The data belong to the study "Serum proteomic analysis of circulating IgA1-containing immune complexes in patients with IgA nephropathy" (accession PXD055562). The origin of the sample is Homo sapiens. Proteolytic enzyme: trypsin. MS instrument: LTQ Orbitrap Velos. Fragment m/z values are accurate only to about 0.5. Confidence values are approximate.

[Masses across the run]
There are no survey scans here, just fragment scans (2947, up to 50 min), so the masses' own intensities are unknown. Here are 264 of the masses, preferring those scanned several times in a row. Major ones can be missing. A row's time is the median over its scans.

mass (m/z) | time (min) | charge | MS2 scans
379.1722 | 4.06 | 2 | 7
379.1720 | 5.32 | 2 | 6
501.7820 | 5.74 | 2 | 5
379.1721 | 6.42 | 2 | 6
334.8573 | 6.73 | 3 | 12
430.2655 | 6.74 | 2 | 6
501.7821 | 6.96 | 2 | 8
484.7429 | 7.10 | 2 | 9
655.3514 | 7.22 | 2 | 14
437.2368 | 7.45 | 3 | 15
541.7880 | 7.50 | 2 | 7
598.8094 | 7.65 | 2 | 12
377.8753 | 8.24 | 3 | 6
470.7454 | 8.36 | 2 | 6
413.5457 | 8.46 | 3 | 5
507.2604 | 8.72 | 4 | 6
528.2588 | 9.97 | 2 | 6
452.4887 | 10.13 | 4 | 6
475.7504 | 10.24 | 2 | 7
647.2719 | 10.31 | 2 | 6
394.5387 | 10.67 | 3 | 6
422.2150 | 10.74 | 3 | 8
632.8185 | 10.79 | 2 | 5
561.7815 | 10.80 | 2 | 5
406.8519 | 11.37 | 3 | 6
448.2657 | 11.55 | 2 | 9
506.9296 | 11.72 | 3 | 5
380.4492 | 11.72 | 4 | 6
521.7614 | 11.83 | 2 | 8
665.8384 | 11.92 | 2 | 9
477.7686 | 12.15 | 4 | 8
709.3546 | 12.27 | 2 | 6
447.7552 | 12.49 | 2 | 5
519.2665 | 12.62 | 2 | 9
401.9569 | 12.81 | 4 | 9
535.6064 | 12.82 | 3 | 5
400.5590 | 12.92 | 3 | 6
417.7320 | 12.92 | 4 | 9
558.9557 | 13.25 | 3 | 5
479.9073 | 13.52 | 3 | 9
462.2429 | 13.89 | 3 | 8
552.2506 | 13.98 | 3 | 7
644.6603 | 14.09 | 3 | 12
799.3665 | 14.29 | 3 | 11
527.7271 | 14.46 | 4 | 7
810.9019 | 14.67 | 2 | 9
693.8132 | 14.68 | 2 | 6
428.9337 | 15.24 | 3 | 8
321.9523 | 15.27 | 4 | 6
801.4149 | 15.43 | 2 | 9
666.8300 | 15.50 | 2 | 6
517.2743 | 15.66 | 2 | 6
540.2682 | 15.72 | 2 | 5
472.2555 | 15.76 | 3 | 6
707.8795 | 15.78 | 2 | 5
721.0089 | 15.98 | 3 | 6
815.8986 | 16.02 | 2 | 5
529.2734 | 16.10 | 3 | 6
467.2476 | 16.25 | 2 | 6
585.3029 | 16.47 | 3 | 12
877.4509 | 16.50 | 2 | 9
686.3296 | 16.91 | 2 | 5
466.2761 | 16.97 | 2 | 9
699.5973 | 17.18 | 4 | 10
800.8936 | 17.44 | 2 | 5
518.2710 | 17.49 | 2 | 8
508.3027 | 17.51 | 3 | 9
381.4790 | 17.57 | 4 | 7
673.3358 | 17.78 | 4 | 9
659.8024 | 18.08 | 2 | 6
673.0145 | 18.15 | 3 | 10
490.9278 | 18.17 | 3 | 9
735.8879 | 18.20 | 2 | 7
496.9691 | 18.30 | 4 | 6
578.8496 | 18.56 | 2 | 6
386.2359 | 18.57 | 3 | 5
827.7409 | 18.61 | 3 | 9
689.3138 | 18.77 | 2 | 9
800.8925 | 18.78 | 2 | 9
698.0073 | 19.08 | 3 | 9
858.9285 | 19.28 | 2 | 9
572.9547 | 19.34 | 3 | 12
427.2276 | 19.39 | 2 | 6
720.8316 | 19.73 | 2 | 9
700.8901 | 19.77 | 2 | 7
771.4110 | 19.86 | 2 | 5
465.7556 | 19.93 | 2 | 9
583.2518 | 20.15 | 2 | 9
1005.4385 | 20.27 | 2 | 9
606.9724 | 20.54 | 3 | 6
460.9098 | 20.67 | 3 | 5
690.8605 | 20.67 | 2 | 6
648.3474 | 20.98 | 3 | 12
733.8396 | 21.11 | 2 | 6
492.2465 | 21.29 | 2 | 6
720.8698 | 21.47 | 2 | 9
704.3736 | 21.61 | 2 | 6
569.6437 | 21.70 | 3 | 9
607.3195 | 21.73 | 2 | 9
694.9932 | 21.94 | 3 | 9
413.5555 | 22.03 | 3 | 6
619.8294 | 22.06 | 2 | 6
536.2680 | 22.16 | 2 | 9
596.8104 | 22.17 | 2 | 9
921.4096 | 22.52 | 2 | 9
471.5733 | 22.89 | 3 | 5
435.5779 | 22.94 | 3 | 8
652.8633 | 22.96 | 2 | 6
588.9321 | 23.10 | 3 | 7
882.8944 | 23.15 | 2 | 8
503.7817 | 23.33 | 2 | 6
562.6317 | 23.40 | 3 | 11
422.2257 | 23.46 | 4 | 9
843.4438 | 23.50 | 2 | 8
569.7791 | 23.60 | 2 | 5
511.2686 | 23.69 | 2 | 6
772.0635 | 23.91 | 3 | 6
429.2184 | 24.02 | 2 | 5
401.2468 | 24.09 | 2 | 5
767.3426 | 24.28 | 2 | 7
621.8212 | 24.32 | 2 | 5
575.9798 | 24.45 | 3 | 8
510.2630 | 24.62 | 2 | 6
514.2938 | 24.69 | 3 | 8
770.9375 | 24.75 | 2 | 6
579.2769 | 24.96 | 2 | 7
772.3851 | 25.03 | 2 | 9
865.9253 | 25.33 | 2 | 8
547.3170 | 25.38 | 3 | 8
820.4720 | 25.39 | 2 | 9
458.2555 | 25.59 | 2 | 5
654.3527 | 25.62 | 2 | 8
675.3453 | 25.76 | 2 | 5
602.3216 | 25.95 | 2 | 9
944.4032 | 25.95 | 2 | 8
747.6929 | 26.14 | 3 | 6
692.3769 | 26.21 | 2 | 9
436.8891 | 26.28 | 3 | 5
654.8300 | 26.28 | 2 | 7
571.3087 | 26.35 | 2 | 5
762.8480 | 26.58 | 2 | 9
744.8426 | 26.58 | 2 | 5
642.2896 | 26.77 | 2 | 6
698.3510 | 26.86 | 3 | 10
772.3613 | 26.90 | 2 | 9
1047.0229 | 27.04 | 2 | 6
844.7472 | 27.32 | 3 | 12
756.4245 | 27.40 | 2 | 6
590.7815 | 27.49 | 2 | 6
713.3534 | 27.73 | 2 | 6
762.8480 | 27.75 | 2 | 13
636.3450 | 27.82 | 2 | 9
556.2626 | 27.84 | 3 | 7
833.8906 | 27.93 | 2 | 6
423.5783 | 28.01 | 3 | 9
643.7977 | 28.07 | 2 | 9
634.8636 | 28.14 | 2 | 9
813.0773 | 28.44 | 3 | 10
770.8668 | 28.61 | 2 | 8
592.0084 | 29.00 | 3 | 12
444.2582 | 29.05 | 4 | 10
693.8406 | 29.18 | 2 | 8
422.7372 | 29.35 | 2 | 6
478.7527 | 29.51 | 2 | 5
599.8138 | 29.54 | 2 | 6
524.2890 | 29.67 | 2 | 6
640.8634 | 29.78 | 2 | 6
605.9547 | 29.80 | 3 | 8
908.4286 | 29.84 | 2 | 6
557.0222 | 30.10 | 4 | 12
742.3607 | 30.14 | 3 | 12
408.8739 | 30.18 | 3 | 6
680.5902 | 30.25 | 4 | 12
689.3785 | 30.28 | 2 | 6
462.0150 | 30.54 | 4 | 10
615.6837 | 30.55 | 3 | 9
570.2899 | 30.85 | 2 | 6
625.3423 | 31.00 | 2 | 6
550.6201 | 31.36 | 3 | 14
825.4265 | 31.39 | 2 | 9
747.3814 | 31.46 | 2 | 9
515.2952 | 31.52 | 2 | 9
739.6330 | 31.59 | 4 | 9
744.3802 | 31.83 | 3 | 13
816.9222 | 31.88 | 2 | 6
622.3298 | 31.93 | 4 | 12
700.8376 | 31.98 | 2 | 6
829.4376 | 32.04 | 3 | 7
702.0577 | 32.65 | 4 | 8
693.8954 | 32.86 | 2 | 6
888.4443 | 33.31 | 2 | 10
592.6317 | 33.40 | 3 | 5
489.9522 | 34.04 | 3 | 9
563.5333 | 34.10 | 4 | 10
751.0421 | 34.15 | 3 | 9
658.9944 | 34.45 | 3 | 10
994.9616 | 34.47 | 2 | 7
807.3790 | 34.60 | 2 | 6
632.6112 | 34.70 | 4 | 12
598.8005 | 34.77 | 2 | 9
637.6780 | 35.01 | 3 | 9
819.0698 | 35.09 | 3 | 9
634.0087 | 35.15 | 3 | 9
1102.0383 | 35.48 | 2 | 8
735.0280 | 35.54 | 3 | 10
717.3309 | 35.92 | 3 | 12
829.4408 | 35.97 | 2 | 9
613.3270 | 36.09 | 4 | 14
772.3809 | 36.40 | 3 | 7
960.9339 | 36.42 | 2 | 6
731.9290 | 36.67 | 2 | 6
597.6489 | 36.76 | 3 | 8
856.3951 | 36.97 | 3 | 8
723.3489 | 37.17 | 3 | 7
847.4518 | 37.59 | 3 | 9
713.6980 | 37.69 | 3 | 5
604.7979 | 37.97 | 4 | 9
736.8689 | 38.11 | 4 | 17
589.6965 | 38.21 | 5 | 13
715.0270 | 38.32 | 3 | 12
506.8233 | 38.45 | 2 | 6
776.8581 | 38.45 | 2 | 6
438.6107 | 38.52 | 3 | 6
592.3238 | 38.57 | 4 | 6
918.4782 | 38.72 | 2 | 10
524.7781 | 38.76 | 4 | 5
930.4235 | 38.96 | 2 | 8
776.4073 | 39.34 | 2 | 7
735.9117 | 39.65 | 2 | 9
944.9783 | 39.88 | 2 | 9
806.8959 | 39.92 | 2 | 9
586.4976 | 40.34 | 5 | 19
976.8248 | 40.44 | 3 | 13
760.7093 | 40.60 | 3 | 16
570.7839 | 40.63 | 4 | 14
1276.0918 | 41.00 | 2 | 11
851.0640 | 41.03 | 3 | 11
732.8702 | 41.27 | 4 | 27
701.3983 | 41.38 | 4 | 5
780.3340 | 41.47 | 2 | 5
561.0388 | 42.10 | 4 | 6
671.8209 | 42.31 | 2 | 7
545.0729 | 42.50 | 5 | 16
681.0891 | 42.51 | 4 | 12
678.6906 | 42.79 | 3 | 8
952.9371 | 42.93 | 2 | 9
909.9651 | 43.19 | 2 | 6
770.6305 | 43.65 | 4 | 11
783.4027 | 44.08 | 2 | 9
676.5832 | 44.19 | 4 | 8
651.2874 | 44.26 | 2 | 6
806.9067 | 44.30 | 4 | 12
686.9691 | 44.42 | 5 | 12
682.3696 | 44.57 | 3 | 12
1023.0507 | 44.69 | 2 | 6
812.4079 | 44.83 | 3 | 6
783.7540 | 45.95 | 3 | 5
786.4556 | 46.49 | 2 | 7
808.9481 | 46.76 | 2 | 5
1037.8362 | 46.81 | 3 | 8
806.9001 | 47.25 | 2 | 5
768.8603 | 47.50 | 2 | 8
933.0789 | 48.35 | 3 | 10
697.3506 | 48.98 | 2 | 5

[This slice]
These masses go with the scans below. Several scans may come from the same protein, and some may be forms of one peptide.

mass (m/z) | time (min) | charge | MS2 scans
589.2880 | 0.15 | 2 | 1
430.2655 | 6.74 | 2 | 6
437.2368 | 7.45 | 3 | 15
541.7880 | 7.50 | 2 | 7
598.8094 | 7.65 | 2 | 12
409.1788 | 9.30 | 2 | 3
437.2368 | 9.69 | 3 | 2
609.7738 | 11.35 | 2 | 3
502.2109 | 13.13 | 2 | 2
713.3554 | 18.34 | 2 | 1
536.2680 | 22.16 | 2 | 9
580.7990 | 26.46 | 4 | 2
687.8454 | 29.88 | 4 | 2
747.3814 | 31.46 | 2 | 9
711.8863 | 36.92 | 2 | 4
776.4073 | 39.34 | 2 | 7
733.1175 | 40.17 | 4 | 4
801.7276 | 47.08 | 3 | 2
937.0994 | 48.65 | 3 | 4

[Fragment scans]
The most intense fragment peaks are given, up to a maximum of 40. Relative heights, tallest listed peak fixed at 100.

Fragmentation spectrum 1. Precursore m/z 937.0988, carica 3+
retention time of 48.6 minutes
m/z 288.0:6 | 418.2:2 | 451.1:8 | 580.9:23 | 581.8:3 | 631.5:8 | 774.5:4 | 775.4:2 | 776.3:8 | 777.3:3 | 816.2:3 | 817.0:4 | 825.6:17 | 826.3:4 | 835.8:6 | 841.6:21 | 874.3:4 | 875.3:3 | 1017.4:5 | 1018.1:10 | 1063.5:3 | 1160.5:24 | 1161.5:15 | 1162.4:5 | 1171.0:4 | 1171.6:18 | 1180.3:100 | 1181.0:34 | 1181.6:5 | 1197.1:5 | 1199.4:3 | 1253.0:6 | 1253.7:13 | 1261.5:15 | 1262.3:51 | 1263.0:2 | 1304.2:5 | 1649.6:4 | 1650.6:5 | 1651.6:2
Hits:
1. TWYPEVPKCEWETPEGCEQVLTGK, probability 0.90
Fragment annotation: 418.2: y_4, 1063.5: y_10, 1160.5: y_11, 580.9: y_11(2+), 631.5: y_12(2+), 1017.4: y_18(2+), 1180.3: y_21(2+), 841.6: y_22(3+), 451.1: b_3, 776.3: b_6, 1649.6: b_13, 825.6: b_13(2+), 874.3: b_14(2+), 1171.0: y_21-H2O(2+), 1171.6: y_21-NH3(2+), 816.2: b_13-H2O(2+), 1261.5: y_12 or y_22(2+), 777.3: b_6 13C, 1161.5: y_11 13C, 1650.6: b_13 13C

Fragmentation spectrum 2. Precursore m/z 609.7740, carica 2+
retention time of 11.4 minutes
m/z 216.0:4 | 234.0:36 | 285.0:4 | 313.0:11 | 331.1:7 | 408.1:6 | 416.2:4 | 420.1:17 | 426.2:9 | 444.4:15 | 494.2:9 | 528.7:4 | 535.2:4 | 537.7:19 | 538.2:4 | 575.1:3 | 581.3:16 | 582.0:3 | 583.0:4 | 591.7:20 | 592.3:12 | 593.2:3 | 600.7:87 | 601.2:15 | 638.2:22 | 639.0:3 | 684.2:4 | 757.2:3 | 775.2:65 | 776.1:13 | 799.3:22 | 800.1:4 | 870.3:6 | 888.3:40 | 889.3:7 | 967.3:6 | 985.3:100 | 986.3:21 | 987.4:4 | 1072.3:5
Hits:
1. GSSVIHCDADSK, probability 0.99
Fragment annotation: 234.0: y_2, 420.1: y_4, 535.2: y_5, 638.2: y_6, 775.2: y_7, 888.3: y_8, 494.2: y_9(2+), 537.7: y_10(2+), 581.3: b_6, 684.2: b_7, 799.3: b_8, 985.3: b_10, 1072.3: b_11, 216.0: y_2-H2O, 757.2: y_7-H2O, 528.7: y_10-H2O(2+), 313.0: b_4-H2O, 426.2: b_5-H2O, 967.3: b_10-H2O, 416.2: a_5, 600.7: precursor-H2O(2+), 639.0: y_6 13C, 776.1: y_7 13C, 800.1: b_8 13C, 889.3: y_8 13C, 986.3: b_10 13C

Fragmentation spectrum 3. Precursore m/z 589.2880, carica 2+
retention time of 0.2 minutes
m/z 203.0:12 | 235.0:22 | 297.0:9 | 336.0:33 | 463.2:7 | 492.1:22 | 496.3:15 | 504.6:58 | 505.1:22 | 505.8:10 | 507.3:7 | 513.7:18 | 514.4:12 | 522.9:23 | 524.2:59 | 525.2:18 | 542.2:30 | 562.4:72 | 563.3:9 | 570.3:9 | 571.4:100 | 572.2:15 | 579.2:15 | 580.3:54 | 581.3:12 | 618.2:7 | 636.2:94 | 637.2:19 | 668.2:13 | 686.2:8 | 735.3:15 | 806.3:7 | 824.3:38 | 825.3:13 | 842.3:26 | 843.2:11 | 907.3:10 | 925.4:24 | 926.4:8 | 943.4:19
Hits:
1. EGKQVGSGVTTD, probability 0.99
Fragment annotation: 235.0: y_2, 336.0: y_3, 492.1: y_5, 579.2: y_6, 636.2: y_7, 735.3: y_8, 496.3: y_10(2+), 542.2: b_5, 686.2: b_7, 842.3: b_9, 943.4: b_10, 522.9: b_11(2+), 618.2: y_7-H2O, 297.0: b_3-H2O, 524.2: b_5-H2O, 668.2: b_7-H2O, 824.3: b_9-H2O, 925.4: b_10-H2O, 463.2: b_10-H2O(2+), 580.3: precursor-H2O(2+), 637.2: y_7 13C, 843.2: b_9 13C

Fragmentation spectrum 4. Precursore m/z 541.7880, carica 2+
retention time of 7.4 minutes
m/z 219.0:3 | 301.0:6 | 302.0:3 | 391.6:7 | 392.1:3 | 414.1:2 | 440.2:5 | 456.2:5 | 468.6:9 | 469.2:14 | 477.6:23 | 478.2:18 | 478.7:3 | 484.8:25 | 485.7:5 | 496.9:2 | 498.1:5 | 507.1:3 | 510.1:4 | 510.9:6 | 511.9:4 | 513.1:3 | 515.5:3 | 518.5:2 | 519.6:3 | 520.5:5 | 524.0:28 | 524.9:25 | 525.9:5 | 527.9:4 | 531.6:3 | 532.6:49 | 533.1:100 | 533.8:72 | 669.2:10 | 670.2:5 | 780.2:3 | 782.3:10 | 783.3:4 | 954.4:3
Hits:
1. NGEITQHRK, probability 0.99
Fragment annotation: 440.2: y_3, 669.2: y_5, 782.3: y_6, 456.2: y_7(2+), 484.8: y_8(2+), 301.0: b_3, 414.1: b_4, 780.2: b_7, 468.6: b_8(2+), 498.1: b_5-NH3, 533.1: precursor-H2O(2+), 533.8: precursor-NH3(2+), 670.2: y_5 13C, 783.3: y_6 13C

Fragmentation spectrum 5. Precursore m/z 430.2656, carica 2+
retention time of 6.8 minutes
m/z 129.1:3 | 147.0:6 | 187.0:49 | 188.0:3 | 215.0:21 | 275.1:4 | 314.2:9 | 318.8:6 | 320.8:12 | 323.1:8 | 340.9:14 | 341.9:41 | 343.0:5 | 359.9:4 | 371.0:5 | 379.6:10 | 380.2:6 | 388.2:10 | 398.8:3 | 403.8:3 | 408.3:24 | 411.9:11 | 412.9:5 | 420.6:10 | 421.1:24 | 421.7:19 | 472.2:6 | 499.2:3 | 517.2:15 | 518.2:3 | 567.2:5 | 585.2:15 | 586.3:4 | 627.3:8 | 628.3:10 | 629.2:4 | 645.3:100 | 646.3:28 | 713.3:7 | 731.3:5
Hits:
1. TLQELKK, probability 0.90
Fragment annotation: 147.0: y_1, 275.1: y_2, 388.2: y_3, 517.2: y_4, 645.3: y_5, 323.1: y_5(2+), 379.6: y_6(2+), 215.0: b_2, 472.2: b_4, 585.2: b_5, 713.3: b_6, 129.1: y_1-H2O, 499.2: y_4-H2O, 627.3: y_5-H2O, 628.3: y_5-NH3, 314.2: y_5-H2O(2+), 567.2: b_5-H2O, 187.0: a_2, 421.1: precursor-H2O(2+), 518.2: y_4 13C, 586.3: b_5 13C, 629.2: y_5-NH3 13C, 646.3: y_5 13C

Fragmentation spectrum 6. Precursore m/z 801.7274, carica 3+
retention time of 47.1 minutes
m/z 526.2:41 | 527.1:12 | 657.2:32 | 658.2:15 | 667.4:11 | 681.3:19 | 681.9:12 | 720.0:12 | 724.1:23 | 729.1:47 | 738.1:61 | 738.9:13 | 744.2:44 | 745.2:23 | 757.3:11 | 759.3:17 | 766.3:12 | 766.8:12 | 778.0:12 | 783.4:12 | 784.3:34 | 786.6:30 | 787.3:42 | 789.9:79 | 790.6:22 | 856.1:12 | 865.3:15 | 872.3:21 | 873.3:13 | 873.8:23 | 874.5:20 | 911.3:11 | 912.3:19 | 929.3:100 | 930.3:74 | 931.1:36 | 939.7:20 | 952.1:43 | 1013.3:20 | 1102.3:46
Hits:
1. VTSTLTIKESDWLGQSMFTCR, probability 0.90
Fragment annotation: 526.2: y_4, 657.2: y_5, 744.2: y_6, 872.3: y_7, 929.3: y_8, 1102.3: y_19(2+), 681.3: b_12(2+), 738.1: b_13(2+), 766.8: b_14(2+), 873.8: b_16(2+), 939.7: b_17(2+), 911.3: y_8-H2O, 912.3: y_8-NH3, 527.1: y_4 13C, 658.2: y_5 13C, 745.2: y_6 13C, 873.3: y_7 13C, 930.3: y_8 13C

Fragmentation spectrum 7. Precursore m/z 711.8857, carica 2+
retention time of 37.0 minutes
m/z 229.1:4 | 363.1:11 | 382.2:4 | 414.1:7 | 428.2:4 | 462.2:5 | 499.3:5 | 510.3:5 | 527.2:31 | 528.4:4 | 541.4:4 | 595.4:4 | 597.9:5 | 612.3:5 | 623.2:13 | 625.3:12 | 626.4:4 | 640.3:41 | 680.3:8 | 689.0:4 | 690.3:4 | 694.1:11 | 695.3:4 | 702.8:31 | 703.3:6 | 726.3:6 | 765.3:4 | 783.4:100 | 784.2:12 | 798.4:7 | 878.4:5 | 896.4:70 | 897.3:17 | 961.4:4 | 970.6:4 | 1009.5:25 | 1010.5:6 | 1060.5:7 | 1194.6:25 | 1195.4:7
Hits:
1. VEGQILGTYVCIK, probability 0.99
Fragment annotation: 363.1: y_3, 462.2: y_4, 625.3: y_5, 726.3: y_6, 783.4: y_7, 896.4: y_8, 1009.5: y_9, 1194.6: y_11, 597.9: y_11(2+), 229.1: b_2, 414.1: b_4, 527.2: b_5, 640.3: b_6, 798.4: b_8, 961.4: b_9, 1060.5: b_10, 765.3: y_7-H2O, 878.4: y_8-H2O, 510.3: b_5-NH3, 623.2: b_6-NH3, 680.3: b_7-NH3, 499.3: a_5, 612.3: a_6, 702.8: precursor-H2O(2+), 528.4: b_5 13C, 626.4: y_5 13C, 784.2: y_7 13C, 897.3: y_8 13C, 1010.5: y_9 13C, 1195.4: y_11 13C

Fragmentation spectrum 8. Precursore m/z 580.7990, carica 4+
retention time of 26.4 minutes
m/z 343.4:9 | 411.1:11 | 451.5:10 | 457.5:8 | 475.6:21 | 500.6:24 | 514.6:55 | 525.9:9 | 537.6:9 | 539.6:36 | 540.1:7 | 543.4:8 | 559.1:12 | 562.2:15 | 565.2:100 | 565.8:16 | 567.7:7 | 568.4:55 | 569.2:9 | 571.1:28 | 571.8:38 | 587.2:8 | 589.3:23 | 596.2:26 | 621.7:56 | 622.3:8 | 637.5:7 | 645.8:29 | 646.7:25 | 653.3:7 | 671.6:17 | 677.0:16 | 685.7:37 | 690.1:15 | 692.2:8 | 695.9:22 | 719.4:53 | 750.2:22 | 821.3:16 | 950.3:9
Hits:
1. AYKSELEEQLTPVAEETRAR, probability 0.90
Fragment annotation: 565.2: y_10(2+), 621.7: y_11(2+), 685.7: y_12(2+), 653.3: y_17(3+), 692.2: b_6, 821.3: b_7, 950.3: b_8, 539.6: b_9(2+), 596.2: b_10(2+), 562.2: b_5-NH3

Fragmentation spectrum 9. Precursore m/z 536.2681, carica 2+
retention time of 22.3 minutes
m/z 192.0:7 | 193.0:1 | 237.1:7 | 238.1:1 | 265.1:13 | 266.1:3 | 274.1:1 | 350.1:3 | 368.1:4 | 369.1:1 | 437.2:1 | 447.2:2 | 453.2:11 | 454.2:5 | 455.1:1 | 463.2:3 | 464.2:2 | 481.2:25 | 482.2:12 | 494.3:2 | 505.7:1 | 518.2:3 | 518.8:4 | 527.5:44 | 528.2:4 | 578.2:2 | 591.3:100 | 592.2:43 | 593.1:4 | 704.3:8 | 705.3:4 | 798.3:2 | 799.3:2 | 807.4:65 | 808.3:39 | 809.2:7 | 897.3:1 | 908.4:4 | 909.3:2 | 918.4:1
Hits:
1. YTCLPGYVR, probability 0.99
Fragment annotation: 274.1: y_2, 437.2: y_3, 591.3: y_5, 704.3: y_6, 807.4: y_7, 908.4: y_8, 265.1: b_2, 368.1: b_3, 481.2: b_4, 578.2: b_5, 798.3: b_7, 350.1: b_3-H2O, 463.2: b_4-H2O, 237.1: a_2, 453.2: a_4, 527.5: precursor-H2O(2+), 592.2: y_5 13C, 705.3: y_6 13C, 808.3: y_7 13C, 909.3: y_8 13C

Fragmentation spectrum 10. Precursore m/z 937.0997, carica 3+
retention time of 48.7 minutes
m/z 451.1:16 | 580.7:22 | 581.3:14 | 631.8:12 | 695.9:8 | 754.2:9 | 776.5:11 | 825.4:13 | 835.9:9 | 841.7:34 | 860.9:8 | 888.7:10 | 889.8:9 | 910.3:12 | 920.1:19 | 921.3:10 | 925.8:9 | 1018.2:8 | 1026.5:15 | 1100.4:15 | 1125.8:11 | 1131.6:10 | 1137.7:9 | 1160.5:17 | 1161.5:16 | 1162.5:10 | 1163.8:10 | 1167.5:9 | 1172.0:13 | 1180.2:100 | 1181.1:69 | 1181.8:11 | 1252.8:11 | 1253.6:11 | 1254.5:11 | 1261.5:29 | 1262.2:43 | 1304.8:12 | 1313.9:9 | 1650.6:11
The same precursor as scan 1 and at about the same time. Recurring here: that scan's b_3, b_6, b_13(2+), y_11, y_11(2+), y_12(2+), y_21(2+) and y_22(3+).
Hits:
1. TWYPEVPKCEWETPEGCEQVLTGK, probability 0.90
Fragment annotation: 1160.5: y_11, 580.7: y_11(2+), 631.8: y_12(2+), 695.9: y_13(2+), 1131.6: y_20(2+), 1180.2: y_21(2+), 841.7: y_22(3+), 451.1: b_3, 776.5: b_6, 825.4: b_13(2+), 1018.2: b_17(2+), 1252.8: b_21(2+) or y_22-H2O(2+), 1261.5: y_12 or y_22(2+)

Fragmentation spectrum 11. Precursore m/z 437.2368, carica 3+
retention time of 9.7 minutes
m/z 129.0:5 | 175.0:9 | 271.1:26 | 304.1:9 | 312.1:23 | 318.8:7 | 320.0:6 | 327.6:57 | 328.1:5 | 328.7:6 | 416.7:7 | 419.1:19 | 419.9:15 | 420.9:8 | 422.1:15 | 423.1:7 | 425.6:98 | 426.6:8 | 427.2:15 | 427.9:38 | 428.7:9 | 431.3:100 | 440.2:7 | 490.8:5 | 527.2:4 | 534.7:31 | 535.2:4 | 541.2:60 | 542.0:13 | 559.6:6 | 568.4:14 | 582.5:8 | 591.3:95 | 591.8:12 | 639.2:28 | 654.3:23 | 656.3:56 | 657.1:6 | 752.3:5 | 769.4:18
Hits:
1. KTPAERDSIHR, probability 0.85
2. KLEGDLEHRGR, probability 0.10
Fragment annotation under the best match: 175.0: y_1, 312.1: y_2, 425.6: y_3, 541.2: y_9(2+), 591.3: y_10(2+), 568.4: b_10(2+), 582.5: y_10-H2O(2+), 559.6: b_10-H2O(2+), 431.3: precursor-H2O(3+), 426.6: y_3 13C

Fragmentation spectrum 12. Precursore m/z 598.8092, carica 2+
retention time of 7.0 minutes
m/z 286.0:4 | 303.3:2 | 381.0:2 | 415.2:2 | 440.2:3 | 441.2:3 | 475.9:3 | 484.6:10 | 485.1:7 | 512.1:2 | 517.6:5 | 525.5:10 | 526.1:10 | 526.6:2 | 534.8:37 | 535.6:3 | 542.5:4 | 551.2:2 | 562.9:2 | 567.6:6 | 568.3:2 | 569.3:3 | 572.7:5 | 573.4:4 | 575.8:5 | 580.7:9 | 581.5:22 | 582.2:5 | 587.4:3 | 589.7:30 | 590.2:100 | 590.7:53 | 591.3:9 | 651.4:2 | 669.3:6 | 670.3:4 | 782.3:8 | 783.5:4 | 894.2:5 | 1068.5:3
Compared with scan 4, the neutral mass is about 114.04 Da heavier. Recurring here: scan 4's y_3, y_5, y_6 and y_8(2+). Shifted by that mass, divided by the ion's charge: that scan's b_3 to 415.2 (b_4 here), b_7 to 894.2 (b_8 here), b_8(2+) to 525.5 (b_9(2+) here).
Hits:
1. NNGEITQHRK, probability 0.99
Fragment annotation: 440.2: y_3, 568.3: y_4, 669.3: y_5, 782.3: y_6, 484.6: y_8(2+), 286.0: b_3, 415.2: b_4, 894.2: b_8, 525.5: b_9(2+), 551.2: y_4-NH3, 590.2: precursor-H2O(2+), 590.7: precursor-NH3(2+)

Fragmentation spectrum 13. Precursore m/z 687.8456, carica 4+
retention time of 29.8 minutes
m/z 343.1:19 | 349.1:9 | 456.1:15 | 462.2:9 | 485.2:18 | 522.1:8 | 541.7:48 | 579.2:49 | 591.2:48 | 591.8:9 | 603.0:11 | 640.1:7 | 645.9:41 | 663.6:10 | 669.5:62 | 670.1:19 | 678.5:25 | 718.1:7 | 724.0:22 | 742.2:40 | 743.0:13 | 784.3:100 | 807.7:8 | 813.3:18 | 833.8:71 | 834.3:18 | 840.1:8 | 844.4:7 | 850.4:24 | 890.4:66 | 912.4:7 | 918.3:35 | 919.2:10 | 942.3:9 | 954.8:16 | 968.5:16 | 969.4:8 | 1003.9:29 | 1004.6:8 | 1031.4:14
Hits:
1. LVIAQAQVSNTGLYRCM[Oxidation]AANTAGDHK, probability 0.90
Fragment annotation: 456.1: y_4, 742.2: y_7, 813.3: y_8, 1031.4: y_10, 645.9: y_12(2+), 485.2: y_13(3+), 784.3: y_14(2+), 591.8: b_12(2+), 807.7: b_15(2+), 968.5: b_18(2+), 850.4: b_16-H2O(2+), 1003.9: b_19(2+) or y_19-H2O(2+), 743.0: y_7 13C

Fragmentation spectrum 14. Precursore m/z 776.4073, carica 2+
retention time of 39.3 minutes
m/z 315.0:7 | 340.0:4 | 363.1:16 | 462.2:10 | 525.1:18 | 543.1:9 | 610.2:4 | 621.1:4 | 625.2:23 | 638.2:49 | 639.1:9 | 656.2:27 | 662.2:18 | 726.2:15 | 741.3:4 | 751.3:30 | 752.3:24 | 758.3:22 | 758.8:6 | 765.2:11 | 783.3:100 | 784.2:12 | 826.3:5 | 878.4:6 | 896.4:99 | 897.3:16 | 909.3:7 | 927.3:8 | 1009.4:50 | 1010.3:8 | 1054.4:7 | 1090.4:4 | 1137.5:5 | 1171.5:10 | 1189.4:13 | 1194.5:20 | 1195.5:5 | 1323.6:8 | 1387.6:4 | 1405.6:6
Compared with scan 7, the neutral mass is about 129.04 Da heavier. The peaks in common include scan 7's y_3, y_4, y_5, y_6, y_7, y_8, y_9 and y_11. Shifted by that mass: scan 7's b_4 to 543.1 (b_5 here), b_5 to 656.2 (b_6 here), b_8 to 927.3 (b_9 here), b_9 to 1090.4 (b_10 here), b_10 to 1189.4 (b_11 here).
Hits:
1. EVEGQILGTYVCIK, probability 0.99
Fragment annotation: 363.1: y_3, 462.2: y_4, 625.2: y_5, 726.2: y_6, 783.3: y_7, 896.4: y_8, 1009.4: y_9, 1137.5: y_10, 1194.5: y_11, 1323.6: y_12, 662.2: y_12(2+), 543.1: b_5, 656.2: b_6, 826.3: b_8, 927.3: b_9, 1090.4: b_10, 1189.4: b_11, 765.2: y_7-H2O, 878.4: y_8-H2O, 340.0: b_3-H2O, 525.1: b_5-H2O, 638.2: b_6-H2O, 751.3: b_7-H2O, 909.3: b_9-H2O, 1171.5: b_11-H2O, 1387.6: b_13-H2O, 741.3: a_7, 784.2: y_7 13C, 897.3: y_8 13C, 1010.3: y_9 13C, 1195.5: y_11 13C

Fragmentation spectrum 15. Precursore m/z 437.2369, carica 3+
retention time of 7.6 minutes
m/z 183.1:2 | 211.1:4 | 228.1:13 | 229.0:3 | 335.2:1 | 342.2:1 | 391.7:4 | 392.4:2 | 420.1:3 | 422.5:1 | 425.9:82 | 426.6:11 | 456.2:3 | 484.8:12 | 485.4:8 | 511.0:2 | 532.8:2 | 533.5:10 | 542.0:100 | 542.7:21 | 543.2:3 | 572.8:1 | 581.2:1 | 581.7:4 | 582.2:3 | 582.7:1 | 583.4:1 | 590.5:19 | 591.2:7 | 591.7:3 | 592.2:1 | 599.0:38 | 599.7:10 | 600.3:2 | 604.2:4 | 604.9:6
Compared with scan 4, the neutral mass is about 227.13 Da heavier. The peaks in common include scan 4's y_7(2+) and y_8(2+). Shifted by that mass, divided by the ion's charge: that scan's b_8(2+) to 582.2 (b_10(2+) here).
Hits:
1. LNNGEITQHRK, probability 0.99
Fragment annotation: 391.7: y_6(2+), 456.2: y_7(2+), 484.8: y_8(2+), 542.0: y_9(2+), 599.0: y_10(2+), 228.1: b_2, 582.2: b_10(2+), 211.1: b_2-NH3, 426.6: b_8-H2O(2+)

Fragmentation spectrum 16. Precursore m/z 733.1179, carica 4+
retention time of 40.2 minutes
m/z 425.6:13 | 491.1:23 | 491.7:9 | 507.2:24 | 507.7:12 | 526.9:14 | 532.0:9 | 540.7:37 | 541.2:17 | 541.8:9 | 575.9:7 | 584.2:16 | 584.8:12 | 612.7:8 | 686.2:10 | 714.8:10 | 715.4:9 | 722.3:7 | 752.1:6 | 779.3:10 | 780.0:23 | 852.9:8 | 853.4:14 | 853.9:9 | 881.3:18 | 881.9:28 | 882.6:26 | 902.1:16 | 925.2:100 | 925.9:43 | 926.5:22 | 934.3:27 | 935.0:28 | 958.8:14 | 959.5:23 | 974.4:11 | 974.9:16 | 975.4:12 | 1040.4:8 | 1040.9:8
Hits:
1. KPDVSHGEMVSGFGPIYNYKDTIVFK with an M+1 precursor, probability 0.90
Fragment annotation: 722.3: y_6, 779.3: y_13(2+), 853.4: y_14(2+), 881.9: y_15(2+), 925.2: y_16(2+), 974.9: y_17(2+), 934.3: y_25(3+), 540.7: b_10(2+), 584.2: b_11(2+), 612.7: b_12(2+), 686.2: b_13(2+), 714.8: b_14(2+), 958.8: b_18(2+), 425.6: b_8(2+) or y_7(2+), 1040.4: y_18(2+) or b_19(2+)

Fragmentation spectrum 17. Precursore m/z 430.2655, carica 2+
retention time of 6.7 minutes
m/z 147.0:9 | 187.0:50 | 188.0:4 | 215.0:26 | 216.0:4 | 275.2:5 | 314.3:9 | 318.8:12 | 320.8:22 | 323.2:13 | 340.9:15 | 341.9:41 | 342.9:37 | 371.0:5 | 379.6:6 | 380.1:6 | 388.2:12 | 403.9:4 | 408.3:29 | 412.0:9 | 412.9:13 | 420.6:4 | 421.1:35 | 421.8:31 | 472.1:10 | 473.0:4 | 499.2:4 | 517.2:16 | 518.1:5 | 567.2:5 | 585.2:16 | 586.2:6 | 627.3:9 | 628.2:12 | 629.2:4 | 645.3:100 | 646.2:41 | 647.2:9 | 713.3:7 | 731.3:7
Same precursor as scan 5 and at about the same time. The peaks in common include that scan's b_6, y_1, y_2, y_3, y_4, y_5, y_5(2+) and y_6(2+).
Hits:
1. TLQELKK, probability 0.90
Fragment annotation: 147.0: y_1, 275.2: y_2, 388.2: y_3, 517.2: y_4, 645.3: y_5, 323.2: y_5(2+), 379.6: y_6(2+), 215.0: b_2, 472.1: b_4, 585.2: b_5, 713.3: b_6, 499.2: y_4-H2O, 627.3: y_5-H2O, 628.2: y_5-NH3, 567.2: b_5-H2O, 187.0: a_2, 421.1: precursor-H2O(2+), 473.0: b_4 13C, 518.1: y_4 13C, 586.2: b_5 13C, 629.2: y_5-NH3 13C, 646.2: y_5 13C

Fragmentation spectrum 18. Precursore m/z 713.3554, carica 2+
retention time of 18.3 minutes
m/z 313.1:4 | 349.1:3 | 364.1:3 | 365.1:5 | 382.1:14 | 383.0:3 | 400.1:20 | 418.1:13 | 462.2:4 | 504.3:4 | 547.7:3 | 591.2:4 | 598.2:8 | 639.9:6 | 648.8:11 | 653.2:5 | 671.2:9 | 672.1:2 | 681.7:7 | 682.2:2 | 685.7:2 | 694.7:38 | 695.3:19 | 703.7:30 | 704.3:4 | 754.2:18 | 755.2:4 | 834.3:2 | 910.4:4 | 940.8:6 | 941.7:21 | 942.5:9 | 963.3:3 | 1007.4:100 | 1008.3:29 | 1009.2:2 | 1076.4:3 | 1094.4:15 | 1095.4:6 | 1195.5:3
Hits:
1. GATTSPGVYELSSR with an M+1 precursor, probability 0.90
Fragment annotation: 349.1: y_3, 462.2: y_4, 591.2: y_5, 754.2: y_6, 910.4: y_8, 1007.4: y_9, 504.3: y_9(2+), 1094.4: y_10, 547.7: y_10(2+), 1195.5: y_11, 598.2: y_11(2+), 648.8: y_12(2+), 418.1: b_5, 671.2: b_8, 834.3: b_9, 963.3: b_10, 313.1: b_4-H2O, 400.1: b_5-H2O, 653.2: b_8-H2O, 703.7: precursor-H2O(2+), 672.1: b_8 13C, 755.2: y_6 13C, 1008.3: y_9 13C, 1095.4: y_10 13C

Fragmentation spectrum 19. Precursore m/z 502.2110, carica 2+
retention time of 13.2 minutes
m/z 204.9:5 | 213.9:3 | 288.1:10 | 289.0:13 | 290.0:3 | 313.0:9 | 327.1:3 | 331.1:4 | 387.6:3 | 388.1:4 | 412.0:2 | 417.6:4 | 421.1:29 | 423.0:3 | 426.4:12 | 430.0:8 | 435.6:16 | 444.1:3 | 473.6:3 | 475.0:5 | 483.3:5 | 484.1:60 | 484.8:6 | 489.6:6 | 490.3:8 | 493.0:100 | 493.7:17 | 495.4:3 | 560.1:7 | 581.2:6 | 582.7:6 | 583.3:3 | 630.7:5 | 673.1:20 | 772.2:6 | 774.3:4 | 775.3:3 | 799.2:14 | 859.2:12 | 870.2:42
Against scan 2, this peptide measures about 215.13 Da lighter. The peaks in common include scan 2's b_6 and b_8. Shifted by that mass, divided by the ion's charge: scan 2's y_4 to 204.9 (y_2 here), y_6 to 423.0 (y_4 here), y_7 to 560.1 (y_5 here), y_8 to 673.1 (y_6 here), y_10(2+) to 430.0 (y_8(2+) here).
Hits:
1. GSSVIHCDAD, probability 0.99
Fragment annotation: 204.9: y_2, 423.0: y_4, 560.1: y_5, 673.1: y_6, 772.2: y_7, 859.2: y_8, 430.0: y_8(2+), 473.6: y_9(2+), 331.1: b_4, 444.1: b_5, 581.2: b_6, 799.2: b_8, 870.2: b_9, 435.6: b_9(2+), 421.1: y_8-H2O(2+), 213.9: b_3-H2O, 313.0: b_4-H2O, 493.0: precursor-H2O(2+)

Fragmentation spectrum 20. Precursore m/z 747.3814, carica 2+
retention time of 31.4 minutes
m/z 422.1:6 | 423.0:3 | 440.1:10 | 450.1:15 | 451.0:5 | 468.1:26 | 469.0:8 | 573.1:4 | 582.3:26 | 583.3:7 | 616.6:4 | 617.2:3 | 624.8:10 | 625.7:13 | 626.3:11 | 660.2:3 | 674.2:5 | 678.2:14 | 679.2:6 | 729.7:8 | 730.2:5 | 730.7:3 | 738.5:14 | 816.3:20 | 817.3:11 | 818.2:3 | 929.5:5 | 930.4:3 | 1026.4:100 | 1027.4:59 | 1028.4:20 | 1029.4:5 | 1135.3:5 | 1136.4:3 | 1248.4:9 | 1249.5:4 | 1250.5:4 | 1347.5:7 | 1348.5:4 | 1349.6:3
Hits:
1. GWSHPLPQCEIVK, probability 0.99
Fragment annotation: 816.3: y_7, 929.5: y_8, 1026.4: y_9, 582.3: y_10(2+), 625.7: y_11(2+), 468.1: b_4, 678.2: b_6, 1135.3: b_10, 1248.4: b_11, 624.8: b_11(2+), 1347.5: b_12, 674.2: b_12(2+), 450.1: b_4-H2O, 660.2: b_6-H2O, 440.1: a_4, 738.5: precursor-H2O(2+), 451.0: b_4-H2O 13C, 469.0: b_4 13C, 679.2: b_6 13C, 817.3: y_7 13C, 930.4: y_8 13C, 1027.4: y_9 13C, 1136.4: b_10 13C, 1249.5: b_11 13C, 1348.5: b_12 13C

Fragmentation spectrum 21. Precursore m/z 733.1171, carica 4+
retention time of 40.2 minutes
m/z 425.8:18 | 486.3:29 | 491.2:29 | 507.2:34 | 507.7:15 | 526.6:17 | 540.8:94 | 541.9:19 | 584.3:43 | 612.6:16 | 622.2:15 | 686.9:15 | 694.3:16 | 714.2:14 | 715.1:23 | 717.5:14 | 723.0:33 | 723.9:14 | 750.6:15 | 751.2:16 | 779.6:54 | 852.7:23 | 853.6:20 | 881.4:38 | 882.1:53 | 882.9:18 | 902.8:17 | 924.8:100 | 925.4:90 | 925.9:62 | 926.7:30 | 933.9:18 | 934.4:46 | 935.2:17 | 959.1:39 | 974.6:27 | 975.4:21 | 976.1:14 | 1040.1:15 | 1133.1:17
Hits:
1. KPDVSHGEMVSGFGPIYNYKDTIVFK with an M+1 precursor, probability 0.90
Fragment annotation: 751.2: y_12(2+), 779.6: y_13(2+), 881.4: y_15(2+), 924.8: y_16(2+), 974.6: y_17(2+), 1133.1: y_20(2+), 934.4: y_25(3+), 491.2: b_9(2+), 540.8: b_10(2+), 584.3: b_11(2+), 715.1: b_14(2+), 425.8: b_8(2+) or y_7(2+), 1040.1: b_19(2+) or y_18(2+)

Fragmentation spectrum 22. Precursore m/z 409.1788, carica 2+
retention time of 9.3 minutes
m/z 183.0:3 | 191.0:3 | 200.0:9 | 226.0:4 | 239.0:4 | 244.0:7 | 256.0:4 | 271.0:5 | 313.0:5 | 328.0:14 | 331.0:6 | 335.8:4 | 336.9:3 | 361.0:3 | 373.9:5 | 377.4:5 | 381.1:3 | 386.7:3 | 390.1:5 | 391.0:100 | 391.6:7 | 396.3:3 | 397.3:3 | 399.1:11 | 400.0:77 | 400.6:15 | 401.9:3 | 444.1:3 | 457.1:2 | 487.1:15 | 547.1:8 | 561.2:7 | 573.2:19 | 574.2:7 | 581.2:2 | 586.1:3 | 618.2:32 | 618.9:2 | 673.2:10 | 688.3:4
Relative to scan 19, the neutral mass is about 186.06 Da lighter. Shared peaks include scan 19's b_4, b_5 and b_6. Shifted by that mass: scan 19's y_5 to 373.9 (y_3 here), y_6 to 487.1 (y_4 here), y_7 to 586.1 (y_5 here), y_8 to 673.2 (y_6 here).
Hits:
1. GSSVIHCD, probability 0.99
Fragment annotation: 373.9: y_3, 487.1: y_4, 586.1: y_5, 673.2: y_6, 331.0: b_4, 444.1: b_5, 581.2: b_6, 328.0: y_6-H2O(2+), 313.0: b_4-H2O, 400.0: precursor-H2O(2+)

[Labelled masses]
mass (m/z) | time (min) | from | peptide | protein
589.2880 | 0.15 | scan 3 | EGKQVGSGVTTD | IGHM (or a close relative)
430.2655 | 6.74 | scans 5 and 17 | TLQELKK | -
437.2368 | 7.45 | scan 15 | LNNGEITQHRK | C4BPA
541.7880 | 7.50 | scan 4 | NGEITQHRK | C4BPA
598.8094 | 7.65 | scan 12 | NNGEITQHRK | C4BPA
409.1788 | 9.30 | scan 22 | GSSVIHCD | C4BPA
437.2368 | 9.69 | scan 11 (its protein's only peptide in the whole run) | KTPAERDSIHR | LRGUK (rests on one peptide)
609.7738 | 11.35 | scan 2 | GSSVIHCDADSK | C4BPA
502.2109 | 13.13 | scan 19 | GSSVIHCDAD | C4BPA
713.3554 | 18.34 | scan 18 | GATTSPGVYELSSR with an M+1 precursor | FCGBP
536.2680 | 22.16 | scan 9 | YTCLPGYVR | C4BPA
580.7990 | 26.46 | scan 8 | AYKSELEEQLTPVAEETRAR | APOE
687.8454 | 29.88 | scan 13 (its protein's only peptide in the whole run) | LVIAQAQVSNTGLYRCM[Oxidation]AANTAGDHK | HMCN1 (rests on one peptide)
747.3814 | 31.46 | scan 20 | GWSHPLPQCEIVK | C4BPA
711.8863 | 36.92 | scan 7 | VEGQILGTYVCIK | C4BPB
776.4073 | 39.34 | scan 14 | EVEGQILGTYVCIK | C4BPB
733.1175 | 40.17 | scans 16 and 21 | KPDVSHGEMVSGFGPIYNYKDTIVFK with an M+1 precursor | C4BPA
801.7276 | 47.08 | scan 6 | VTSTLTIKESDWLGQSMFTCR | IGHM
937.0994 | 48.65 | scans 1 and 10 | TWYPEVPKCEWETPEGCEQVLTGK | C4BPA

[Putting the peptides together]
- Scans 1, 2, 4, 9, 10, 12, 15, 16, 19, 20, 21 and 22: 10 peptides of C4b-binding protein alpha chain (C4BPA, P04003). These scans cover residues 79-87, 162-174, 241-266, 275-286, 370-380 and 530-553 of its 597 residues.
- Scans 3 and 6: 2 peptides of Immunoglobulin heavy constant mu (IGHM, P01871). These scans cover residues 151-162 and 178-198 of its 474 residues. 1 of the peptides could also come from a close relative.
- Scans 7 and 14: 2 peptides of C4b-binding protein beta chain (C4BPB, P20851). These scans cover residues 38-51 of its 252 residues.